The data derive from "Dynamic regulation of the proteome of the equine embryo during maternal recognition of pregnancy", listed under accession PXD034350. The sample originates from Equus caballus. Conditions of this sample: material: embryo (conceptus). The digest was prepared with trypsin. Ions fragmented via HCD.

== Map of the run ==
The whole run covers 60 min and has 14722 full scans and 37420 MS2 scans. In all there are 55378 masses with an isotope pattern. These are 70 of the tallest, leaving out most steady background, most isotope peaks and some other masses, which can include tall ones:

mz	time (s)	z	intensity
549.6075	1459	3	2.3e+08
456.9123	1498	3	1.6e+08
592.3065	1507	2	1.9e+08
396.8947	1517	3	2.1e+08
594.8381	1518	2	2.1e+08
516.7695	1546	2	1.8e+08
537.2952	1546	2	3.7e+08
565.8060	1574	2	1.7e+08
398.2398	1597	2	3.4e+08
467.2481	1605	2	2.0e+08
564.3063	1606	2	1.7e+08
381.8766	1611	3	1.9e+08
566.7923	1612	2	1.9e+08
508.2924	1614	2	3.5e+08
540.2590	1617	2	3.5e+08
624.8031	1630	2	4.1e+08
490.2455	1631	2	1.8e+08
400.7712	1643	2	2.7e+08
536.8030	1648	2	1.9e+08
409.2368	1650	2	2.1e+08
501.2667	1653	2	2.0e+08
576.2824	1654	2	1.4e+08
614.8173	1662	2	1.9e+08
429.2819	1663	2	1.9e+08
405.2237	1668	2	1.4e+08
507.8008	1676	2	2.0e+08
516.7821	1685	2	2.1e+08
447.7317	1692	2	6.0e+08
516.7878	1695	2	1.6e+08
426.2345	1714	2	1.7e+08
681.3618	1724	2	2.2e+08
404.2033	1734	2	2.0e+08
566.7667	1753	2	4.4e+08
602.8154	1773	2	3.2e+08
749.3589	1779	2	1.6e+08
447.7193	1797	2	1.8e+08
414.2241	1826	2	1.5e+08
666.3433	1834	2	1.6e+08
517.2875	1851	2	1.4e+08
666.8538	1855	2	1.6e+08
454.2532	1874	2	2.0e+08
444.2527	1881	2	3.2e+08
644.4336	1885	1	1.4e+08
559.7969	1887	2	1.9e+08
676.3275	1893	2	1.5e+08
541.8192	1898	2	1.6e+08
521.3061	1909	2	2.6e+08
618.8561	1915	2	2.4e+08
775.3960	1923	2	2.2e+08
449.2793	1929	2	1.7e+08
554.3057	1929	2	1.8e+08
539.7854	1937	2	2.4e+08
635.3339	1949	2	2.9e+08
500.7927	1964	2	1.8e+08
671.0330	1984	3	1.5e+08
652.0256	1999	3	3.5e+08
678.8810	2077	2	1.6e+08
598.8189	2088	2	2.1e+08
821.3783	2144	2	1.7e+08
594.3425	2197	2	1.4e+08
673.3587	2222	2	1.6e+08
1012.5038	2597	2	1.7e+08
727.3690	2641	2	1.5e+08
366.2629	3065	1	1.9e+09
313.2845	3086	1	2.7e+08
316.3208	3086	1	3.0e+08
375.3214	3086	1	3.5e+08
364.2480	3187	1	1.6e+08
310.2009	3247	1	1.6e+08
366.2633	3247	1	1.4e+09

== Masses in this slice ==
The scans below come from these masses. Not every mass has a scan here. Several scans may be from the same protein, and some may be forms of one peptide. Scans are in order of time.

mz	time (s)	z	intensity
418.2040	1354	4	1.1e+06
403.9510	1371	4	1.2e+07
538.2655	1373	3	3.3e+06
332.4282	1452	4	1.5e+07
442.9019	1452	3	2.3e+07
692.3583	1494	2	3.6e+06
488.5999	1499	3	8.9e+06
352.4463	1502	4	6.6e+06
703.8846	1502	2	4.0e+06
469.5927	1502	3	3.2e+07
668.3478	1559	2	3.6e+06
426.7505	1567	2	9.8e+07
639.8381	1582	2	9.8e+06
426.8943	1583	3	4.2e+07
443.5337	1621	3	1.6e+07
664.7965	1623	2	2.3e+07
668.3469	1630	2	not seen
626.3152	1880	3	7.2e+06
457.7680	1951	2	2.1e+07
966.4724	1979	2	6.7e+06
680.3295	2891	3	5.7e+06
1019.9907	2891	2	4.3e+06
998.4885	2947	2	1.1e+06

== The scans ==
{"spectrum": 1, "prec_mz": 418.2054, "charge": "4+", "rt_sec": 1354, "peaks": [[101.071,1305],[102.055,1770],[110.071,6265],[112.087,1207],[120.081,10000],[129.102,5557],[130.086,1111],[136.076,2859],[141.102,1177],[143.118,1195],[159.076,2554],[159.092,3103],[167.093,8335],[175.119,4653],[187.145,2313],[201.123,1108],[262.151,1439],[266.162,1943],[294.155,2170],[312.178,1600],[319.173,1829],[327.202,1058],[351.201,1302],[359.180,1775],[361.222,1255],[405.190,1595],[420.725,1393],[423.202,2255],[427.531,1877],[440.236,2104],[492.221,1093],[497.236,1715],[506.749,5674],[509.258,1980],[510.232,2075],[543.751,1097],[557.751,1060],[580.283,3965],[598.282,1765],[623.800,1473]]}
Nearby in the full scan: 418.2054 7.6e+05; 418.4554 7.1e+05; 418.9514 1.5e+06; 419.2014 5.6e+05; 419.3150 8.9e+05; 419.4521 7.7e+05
Ions assigned: none made
Match: unknown

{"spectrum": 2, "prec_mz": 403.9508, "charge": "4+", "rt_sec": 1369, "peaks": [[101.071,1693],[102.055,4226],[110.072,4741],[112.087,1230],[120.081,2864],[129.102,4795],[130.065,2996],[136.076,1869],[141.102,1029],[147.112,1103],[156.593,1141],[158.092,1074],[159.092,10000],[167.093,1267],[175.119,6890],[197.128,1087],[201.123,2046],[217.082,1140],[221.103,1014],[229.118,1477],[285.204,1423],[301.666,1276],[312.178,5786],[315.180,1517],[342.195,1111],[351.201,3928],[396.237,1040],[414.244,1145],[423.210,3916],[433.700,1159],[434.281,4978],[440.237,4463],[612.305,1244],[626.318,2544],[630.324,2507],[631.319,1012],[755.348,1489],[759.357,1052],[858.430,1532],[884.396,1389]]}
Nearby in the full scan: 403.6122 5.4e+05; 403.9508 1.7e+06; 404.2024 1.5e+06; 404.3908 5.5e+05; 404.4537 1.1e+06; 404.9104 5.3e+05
Ions assigned: 175.119 = y1 | 312.178 = y2 | 156.593 = y2 2+ | 440.237 = y3 | 626.318 = y4 | 884.396 = y6 | 285.204 = b2 | 414.244 = b3 | 630.324 = b5 | 858.430 = b7 | 158.092 = y1-NH3 | 423.210 = y3-NH3 | 433.700 = y6-H2O 2+ | 396.237 = b3-H2O | 612.305 = b5-H2O | 201.123 = internal-EV-CO | 217.082 = internal-ES | 229.118 = internal-EV | 101.071 = imm(Q) | 102.055 = imm(E) | 110.072 = imm(H) | 112.087 = imm(R-NH3) | 159.092 = imm(W)
Match: RKESEVEEWQHR
How sure: very strong, 99%
Protein: Ezrin (EZR, F7BPT4)

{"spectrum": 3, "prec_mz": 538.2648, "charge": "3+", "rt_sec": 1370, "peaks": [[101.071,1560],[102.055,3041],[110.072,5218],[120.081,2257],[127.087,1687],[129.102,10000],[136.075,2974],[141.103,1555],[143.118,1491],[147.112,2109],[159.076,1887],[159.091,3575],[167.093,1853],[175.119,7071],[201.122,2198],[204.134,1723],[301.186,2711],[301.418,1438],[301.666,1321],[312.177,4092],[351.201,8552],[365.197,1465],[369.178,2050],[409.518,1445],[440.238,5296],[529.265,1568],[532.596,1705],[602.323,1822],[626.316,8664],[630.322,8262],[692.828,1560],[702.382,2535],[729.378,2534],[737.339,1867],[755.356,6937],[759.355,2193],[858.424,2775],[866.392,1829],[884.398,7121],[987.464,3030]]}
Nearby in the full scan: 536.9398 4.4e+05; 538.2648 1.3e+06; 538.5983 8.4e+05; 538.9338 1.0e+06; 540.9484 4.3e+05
The same neutral mass as scan 2, at another charge and at about the same time. Shared peaks include that scan's b5, b7, y1, y2, y3, y4 and y6.
Ions assigned: 175.119 = y1 | 312.177 = y2 | 440.238 = y3 | 626.316 = y4 | 755.356 = y5 | 884.398 = y6 | 630.322 = b5 | 729.378 = b6 | 365.197 = b6 2+ | 858.424 = b7 | 987.464 = b8 | 737.339 = y5-H2O | 369.178 = y5-H2O 2+ | 866.392 = y6-H2O | 602.323 = a5 | 532.596 = precursor-NH3 3+ | 101.071 = imm(Q) | 102.055 = imm(E) | 110.072 = imm(H) | 159.091 = imm(W)
Match: RKESEVEEWQHR
How sure: very strong, 99%
Protein: Ezrin (EZR, F7BPT4)

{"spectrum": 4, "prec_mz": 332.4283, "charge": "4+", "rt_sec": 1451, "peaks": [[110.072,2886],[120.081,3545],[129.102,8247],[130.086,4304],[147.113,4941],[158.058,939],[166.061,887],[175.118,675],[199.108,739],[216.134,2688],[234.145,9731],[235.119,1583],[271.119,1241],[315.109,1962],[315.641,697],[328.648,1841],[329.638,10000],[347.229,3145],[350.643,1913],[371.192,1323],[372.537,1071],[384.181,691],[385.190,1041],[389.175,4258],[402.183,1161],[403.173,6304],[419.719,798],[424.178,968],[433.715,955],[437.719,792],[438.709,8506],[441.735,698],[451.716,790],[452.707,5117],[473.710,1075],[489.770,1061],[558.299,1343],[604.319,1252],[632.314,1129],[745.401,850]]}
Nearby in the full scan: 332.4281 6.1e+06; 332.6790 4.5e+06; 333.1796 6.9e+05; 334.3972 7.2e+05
Ions assigned: 147.113 = y1 | 234.145 = y2 | 347.229 = y3 | 489.770 = y8 2+ | 558.299 = y9 2+ | 372.537 = y9 3+ | 129.102 = y1-H2O | 130.086 = y1-NH3 | 216.134 = y2-H2O | 110.072 = imm(H) | 120.081 = imm(F)
Match: NPHNDRFVLSK
How sure: very strong, 99%
Protein: Transketolase (TKT, A0A9L0SW60)

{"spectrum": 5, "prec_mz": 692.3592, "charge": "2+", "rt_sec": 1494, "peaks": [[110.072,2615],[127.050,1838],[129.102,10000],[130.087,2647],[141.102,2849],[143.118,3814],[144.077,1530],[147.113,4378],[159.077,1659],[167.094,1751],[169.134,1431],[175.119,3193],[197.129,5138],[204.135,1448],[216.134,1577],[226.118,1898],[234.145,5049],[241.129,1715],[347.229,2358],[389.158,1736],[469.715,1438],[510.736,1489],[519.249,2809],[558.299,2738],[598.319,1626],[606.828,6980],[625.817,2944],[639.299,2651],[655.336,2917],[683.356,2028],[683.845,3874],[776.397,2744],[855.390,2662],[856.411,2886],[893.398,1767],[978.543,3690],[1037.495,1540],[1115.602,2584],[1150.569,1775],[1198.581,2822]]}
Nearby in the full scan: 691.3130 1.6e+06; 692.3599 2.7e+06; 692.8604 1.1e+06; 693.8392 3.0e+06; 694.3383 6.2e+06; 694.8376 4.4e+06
Relative to scan 4, the neutral mass is about 57.02 Da heavier. Recurring here: scan 4's y1, y2, y3 and y9 2+.
Ions assigned: 147.113 = y1 | 234.145 = y2 | 347.229 = y3 | 978.543 = y8 | 1115.602 = y9 | 558.299 = y9 2+ | 606.828 = y10 2+ | 469.715 = b7 2+ | 1037.495 = b8 | 519.249 = b8 2+ | 1150.569 = b9 | 129.102 = y1-H2O | 130.087 = y1-NH3 | 216.134 = y2-H2O | 598.319 = y10-NH3 2+ | 389.158 = b3-NH3 | 510.736 = b8-NH3 2+ | 144.077 = a1 | 241.129 = a2 | 683.356 = precursor-H2O 2+ | 683.845 = precursor-NH3 2+ | 110.072 = imm(H)
Match: [+57.0215]-NPHNDRFVLSK
How sure: moderate, 80%
Competing matches: something else, very weak, 20%
Protein: Transketolase (TKT, A0A9L0SW60), if the peptide is right

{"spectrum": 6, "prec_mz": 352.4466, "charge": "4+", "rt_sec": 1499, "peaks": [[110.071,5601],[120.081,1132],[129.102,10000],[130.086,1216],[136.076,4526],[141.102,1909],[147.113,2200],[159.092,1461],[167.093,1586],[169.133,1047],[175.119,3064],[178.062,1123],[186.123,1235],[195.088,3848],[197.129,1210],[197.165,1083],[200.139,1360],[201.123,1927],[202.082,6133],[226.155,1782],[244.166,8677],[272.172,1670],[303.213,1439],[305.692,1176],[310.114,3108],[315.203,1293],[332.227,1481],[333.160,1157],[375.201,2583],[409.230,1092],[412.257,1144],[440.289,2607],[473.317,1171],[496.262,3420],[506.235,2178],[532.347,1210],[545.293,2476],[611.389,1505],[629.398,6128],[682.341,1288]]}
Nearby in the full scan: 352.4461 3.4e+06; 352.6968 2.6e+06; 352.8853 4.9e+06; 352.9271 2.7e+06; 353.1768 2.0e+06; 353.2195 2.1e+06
Ions assigned: 147.113 = y1 | 244.166 = y2 | 440.289 = y4 | 375.201 = y7 2+ | 545.293 = b5 | 129.102 = y1-H2O | 130.086 = y1-NH3 | 226.155 = y2-H2O | 412.257 = b4-H2O | 310.114 = internal-DGH | 110.071 = imm(H)
Match: KITSDLDGHPVPK
How sure: strong, 90%
Protein: Transketolase (TKT, A0A9L0SW60)

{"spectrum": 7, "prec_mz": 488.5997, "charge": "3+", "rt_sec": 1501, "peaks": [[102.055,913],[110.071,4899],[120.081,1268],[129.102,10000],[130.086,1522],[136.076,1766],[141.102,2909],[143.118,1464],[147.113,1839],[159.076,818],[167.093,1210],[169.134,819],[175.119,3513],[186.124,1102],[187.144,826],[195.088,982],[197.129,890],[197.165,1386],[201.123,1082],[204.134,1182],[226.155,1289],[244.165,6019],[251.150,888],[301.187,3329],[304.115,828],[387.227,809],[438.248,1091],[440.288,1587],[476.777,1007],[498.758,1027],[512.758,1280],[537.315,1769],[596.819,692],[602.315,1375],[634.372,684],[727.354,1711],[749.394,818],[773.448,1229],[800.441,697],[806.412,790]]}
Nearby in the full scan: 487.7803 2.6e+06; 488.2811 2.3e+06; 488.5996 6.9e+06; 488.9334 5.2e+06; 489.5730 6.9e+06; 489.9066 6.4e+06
Ions assigned: 147.113 = y1 | 244.165 = y2 | 440.288 = y4 | 634.372 = y6 | 749.394 = y7 | 186.124 = b1 | 602.315 = b5 | 512.758 = b9 2+ | 129.102 = y1-H2O | 130.086 = y1-NH3 | 226.155 = y2-H2O | 141.102 = b2-H2O 2+ | 304.115 = internal-TSD | 110.071 = imm(H)
Match: [+57.0215]-KITSDLDGHPVPK
How sure: very weak, 25%
Competing matches: KITSD[+57.0215]LDGHPVPK, very weak, 5%; K[+57.0215]ITSDLDGHPVPK, very weak, 5%; something else, moderate, 65%
The fragments leave the site open.
Protein: Transketolase (TKT, A0A9L0SW60), if the peptide is right

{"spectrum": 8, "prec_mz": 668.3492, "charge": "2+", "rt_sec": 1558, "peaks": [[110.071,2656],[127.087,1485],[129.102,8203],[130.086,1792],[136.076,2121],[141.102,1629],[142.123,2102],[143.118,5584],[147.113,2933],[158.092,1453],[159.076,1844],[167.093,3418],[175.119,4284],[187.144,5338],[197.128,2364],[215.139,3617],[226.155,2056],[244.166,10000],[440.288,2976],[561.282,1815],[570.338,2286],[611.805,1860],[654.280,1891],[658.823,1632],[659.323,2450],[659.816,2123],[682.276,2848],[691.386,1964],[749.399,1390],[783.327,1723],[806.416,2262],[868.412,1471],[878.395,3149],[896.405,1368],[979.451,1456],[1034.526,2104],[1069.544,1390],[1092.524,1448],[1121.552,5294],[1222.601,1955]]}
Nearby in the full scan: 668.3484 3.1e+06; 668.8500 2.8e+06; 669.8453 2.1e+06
Compared with scan 6, the neutral mass is about 71.07 Da lighter. Shared peaks include scan 6's y1, y2 and y4.
Ions assigned: 147.113 = y1 | 244.166 = y2 | 440.288 = y4 | 691.386 = y6 | 806.416 = y7 | 1034.526 = y9 | 1121.552 = y10 | 561.282 = y10 2+ | 1222.601 = y11 | 611.805 = y11 2+ | 215.139 = b2 | 896.405 = b8 | 1092.524 = b10 | 129.102 = y1-H2O | 130.086 = y1-NH3 | 226.155 = y2-H2O | 197.128 = b2-H2O | 878.395 = b8-H2O | 187.144 = a2 | 868.412 = a8 | 110.071 = imm(H)
Match: ITSDLDGH[+57.0215]PVPK
How sure: moderate, 70%
Competing matches: something else, very weak, 30%
Protein: Transketolase (TKT, A0A9L0SW60), if the peptide is right

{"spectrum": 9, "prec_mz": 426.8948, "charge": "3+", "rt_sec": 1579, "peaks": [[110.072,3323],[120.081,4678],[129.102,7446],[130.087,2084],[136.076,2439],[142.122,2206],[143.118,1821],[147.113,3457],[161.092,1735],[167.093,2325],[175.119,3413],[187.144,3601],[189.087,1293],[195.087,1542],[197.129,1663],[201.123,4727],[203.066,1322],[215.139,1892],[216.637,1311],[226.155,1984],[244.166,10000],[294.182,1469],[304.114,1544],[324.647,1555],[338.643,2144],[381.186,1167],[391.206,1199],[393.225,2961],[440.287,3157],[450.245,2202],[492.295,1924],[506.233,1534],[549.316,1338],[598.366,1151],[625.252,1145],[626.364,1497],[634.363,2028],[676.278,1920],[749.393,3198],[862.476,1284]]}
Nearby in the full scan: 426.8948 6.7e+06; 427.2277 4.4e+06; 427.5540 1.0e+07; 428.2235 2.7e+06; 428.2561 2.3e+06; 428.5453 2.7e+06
Against scan 6, the neutral mass is about 128.09 Da lighter. Recurring here: that scan's y1, y2 and y4.
Ions assigned: 147.113 = y1 | 244.166 = y2 | 440.287 = y4 | 634.363 = y6 | 749.393 = y7 | 862.476 = y8 | 215.139 = b2 | 129.102 = y1-H2O | 130.087 = y1-NH3 | 226.155 = y2-H2O | 197.129 = b2-H2O | 187.144 = a2 | 294.182 = internal-PVP | 304.114 = internal-TSD | 391.206 = internal-GHPV | 110.072 = imm(H)
Match: ITSDLDGHPVPK
How sure: very strong, 99%
Protein: Transketolase (TKT, A0A9L0SW60)

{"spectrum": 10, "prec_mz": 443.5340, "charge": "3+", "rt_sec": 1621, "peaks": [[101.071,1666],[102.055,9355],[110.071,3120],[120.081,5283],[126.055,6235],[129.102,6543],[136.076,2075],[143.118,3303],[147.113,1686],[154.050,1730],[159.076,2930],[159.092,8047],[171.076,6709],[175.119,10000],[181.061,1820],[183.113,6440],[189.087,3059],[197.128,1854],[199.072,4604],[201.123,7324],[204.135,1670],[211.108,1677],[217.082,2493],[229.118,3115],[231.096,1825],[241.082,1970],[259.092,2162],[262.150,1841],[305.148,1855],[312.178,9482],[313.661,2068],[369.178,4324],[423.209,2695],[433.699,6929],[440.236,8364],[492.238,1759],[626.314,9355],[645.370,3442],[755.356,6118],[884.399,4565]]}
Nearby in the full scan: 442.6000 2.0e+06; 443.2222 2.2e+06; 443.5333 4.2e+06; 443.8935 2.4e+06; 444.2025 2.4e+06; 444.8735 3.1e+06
Against scan 3, the neutral mass is about 284.19 Da lighter. Shared peaks include that scan's y1, y2, y3, y4, y5 and y6.
Ions assigned: 175.119 = y1 | 312.178 = y2 | 440.236 = y3 | 626.314 = y4 | 313.661 = y4 2+ | 755.356 = y5 | 884.399 = y6 | 492.238 = y7 2+ | 217.082 = b2 | 423.209 = y3-NH3 | 305.148 = y4-NH3 2+ | 369.178 = y5-H2O 2+ | 433.699 = y6-H2O 2+ | 199.072 = b2-H2O | 102.055 = a1 | 189.087 = a2 | 201.123 = internal-EV-CO | 211.108 = internal-EV-H2O | 229.118 = internal-EV | 231.096 = internal-EE-CO | 241.082 = internal-EE-H2O | 259.092 = internal-EE | 101.071 = imm(Q) | 110.071 = imm(H) | 159.092 = imm(W)
Match: ESEVEEWQHR
How sure: very strong, 99%
Protein: Ezrin (EZR, F7BPT4)

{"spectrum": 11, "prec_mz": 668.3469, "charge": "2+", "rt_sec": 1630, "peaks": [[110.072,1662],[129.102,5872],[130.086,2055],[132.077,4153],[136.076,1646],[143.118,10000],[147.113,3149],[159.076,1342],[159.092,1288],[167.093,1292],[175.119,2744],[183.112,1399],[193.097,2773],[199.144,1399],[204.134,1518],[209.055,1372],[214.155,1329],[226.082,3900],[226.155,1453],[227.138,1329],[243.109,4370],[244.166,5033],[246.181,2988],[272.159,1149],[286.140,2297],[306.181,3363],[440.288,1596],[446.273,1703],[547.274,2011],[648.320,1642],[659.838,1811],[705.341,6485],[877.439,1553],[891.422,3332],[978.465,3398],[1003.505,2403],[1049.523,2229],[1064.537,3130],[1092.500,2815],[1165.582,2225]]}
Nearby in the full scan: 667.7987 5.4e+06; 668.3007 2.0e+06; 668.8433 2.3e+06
Ions assigned: 147.113 = y1 | 244.166 = y2 | 440.288 = y4 | 1064.537 = y10 | 1165.582 = y11 | 272.159 = b2 | 129.102 = y1-H2O | 130.086 = y1-NH3 | 226.155 = y2-H2O | 227.138 = y2-NH3 | 143.118 = a1 | 659.838 = precursor-NH3 2+ | 286.140 = internal-LDG | 110.072 = imm(H)
Match: [+57.0215]-ITSDLDGHPVPK
How sure: weak, 40%
Competing matches: something else, weak, 60%
Protein: Transketolase (TKT, A0A9L0SW60), if the peptide is right

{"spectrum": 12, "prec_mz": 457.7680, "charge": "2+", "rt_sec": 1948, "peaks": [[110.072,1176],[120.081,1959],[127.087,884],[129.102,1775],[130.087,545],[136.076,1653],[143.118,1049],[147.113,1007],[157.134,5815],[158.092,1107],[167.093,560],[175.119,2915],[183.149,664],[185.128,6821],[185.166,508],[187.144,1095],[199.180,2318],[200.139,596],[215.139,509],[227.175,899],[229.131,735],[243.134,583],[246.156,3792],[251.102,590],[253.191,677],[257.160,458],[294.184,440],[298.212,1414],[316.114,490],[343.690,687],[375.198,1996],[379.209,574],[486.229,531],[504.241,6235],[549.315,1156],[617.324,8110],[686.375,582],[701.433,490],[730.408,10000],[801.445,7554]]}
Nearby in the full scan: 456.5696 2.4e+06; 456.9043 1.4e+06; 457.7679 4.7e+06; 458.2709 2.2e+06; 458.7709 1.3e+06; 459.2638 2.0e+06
Ions assigned: 175.119 = y1 | 246.156 = y2 | 375.198 = y3 | 504.241 = y4 | 617.324 = y5 | 730.408 = y6 | 801.445 = y7 | 185.128 = b2 | 298.212 = b3 | 158.092 = y1-NH3 | 229.131 = y2-NH3 | 486.229 = y4-H2O | 157.134 = a2 | 199.180 = internal-LL-CO | 215.139 = internal-LE-CO | 227.175 = internal-LL | 243.134 = internal-LE
Match: IALLEEAR
How sure: very strong, 99%
Protein: Ezrin (EZR, F7BPT4)

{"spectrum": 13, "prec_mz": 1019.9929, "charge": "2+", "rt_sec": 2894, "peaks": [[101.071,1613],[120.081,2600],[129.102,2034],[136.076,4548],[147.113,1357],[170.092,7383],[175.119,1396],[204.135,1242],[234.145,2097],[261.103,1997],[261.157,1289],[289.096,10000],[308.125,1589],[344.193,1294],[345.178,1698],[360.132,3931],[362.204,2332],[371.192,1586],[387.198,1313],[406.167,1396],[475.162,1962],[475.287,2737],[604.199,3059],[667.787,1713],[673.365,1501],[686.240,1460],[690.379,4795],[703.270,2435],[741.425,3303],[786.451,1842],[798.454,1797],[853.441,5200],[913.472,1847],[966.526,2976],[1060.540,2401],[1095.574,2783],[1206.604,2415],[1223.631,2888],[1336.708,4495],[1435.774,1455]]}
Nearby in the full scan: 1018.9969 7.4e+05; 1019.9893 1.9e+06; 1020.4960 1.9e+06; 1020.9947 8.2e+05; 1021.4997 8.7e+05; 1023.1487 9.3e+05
Ions assigned: 147.113 = y1 | 234.145 = y2 | 362.204 = y3 | 475.287 = y4 | 690.379 = y6 | 853.441 = y7 | 966.526 = y8 | 1095.574 = y9 | 1223.631 = y10 | 1336.708 = y11 | 1435.774 = y12 | 289.096 = b2 | 360.132 = b3 | 475.162 = b4 | 604.199 = b5 | 703.270 = b6 | 129.102 = y1-H2O | 344.193 = y3-H2O | 345.178 = y3-NH3 | 1206.604 = y10-NH3 | 686.240 = b6-NH3 | 261.103 = a2 | 371.192 = internal-IQE | 101.071 = imm(Q) | 136.076 = imm(Y)
Match: [+43.0058]-NMADEVIQEIYSQIQSK
How sure: strong, 85%
Competing matches: something else, very weak, 15%
Protein: Transketolase (TKT, A0A9L0SW60)

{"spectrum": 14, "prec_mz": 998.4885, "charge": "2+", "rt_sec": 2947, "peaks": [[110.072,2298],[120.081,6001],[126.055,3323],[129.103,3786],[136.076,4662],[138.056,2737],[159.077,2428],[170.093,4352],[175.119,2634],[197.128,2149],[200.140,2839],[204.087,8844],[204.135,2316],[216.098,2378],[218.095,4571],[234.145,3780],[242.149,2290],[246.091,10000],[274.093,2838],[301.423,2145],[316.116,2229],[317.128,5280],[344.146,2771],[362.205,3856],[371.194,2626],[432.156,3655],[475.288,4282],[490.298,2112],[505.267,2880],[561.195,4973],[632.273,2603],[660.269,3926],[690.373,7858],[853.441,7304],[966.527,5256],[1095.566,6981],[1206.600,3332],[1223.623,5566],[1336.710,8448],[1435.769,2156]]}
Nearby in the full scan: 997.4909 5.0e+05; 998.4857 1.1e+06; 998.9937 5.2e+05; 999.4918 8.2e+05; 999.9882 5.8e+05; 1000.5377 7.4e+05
Relative to scan 13, the neutral mass is about 43.01 Da lighter. The peaks in common include that scan's y4, y6, y7, y8, y9, y10, y11 and y12. Shifted by that mass: that scan's b2 to 246.091, b3 to 317.128, b4 to 432.156, b5 to 561.195, b6 to 660.269.
Ions assigned: 234.145 = y2 | 362.205 = y3 | 475.288 = y4 | 690.373 = y6 | 853.441 = y7 | 966.527 = y8 | 1095.566 = y9 | 1223.623 = y10 | 1336.710 = y11 | 1435.769 = y12 | 246.091 = b2 | 317.128 = b3 | 432.156 = b4 | 561.195 = b5 | 660.269 = b6 | 129.103 = y1-H2O | 1206.600 = y10-NH3 | 218.095 = a2 | 632.273 = a6 | 216.098 = internal-SQ | 242.149 = internal-IQ | 316.116 = internal-ADE | 344.146 = internal-DEV | 371.194 = internal-IQE | 136.076 = imm(Y)
Match: NMADEVIQEIYSQIQSK
How sure: very strong, 99%
Protein: Transketolase (TKT, A0A9L0SW60)

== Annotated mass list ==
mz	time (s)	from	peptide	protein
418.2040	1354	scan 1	not assigned	-
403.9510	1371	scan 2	RKESEVEEWQHR	EZR
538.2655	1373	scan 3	RKESEVEEWQHR	EZR
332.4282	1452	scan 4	NPHNDRFVLSK	TKT
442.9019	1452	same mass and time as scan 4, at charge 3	NPHNDRFVLSK	TKT
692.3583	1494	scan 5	[+57.0215]-NPHNDRFVLSK (uncertain)	TKT, if the peptide is right
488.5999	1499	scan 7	[+57.0215]-KITSDLDGHPVPK (only a guess)	TKT, if the peptide is right
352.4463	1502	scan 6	KITSDLDGHPVPK	TKT
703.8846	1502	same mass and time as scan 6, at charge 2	KITSDLDGHPVPK	TKT
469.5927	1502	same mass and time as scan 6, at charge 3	KITSDLDGHPVPK	TKT
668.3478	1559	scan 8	ITSDLDGH[+57.0215]PVPK (uncertain)	TKT, if the peptide is right
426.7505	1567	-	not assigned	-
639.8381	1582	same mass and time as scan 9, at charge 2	ITSDLDGHPVPK	TKT
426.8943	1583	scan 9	ITSDLDGHPVPK	TKT
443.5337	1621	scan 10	ESEVEEWQHR	EZR
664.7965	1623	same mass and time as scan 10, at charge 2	ESEVEEWQHR	EZR
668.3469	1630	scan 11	[+57.0215]-ITSDLDGHPVPK (only a guess)	TKT, if the peptide is right
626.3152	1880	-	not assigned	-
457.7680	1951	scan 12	IALLEEAR	EZR
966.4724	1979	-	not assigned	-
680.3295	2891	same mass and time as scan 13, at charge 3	[+43.0058]-NMADEVIQEIYSQIQSK	TKT
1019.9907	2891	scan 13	[+43.0058]-NMADEVIQEIYSQIQSK	TKT
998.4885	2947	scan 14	NMADEVIQEIYSQIQSK	TKT

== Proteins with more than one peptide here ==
- Scans 2, 3, 10 and 12: 3 peptides of Ezrin (EZR, F7BPT4). These scans cover residues 506-513 and 515-526 of its 664 residues.
- Scans 4, 6, 9, 13 and 14: 4 peptides of Transketolase (TKT, A0A9L0SW60). These scans cover residues 65-75, 102-114 and 265-281 of its 706 residues. Scans 5, 7, 8 and 11 may belong here too.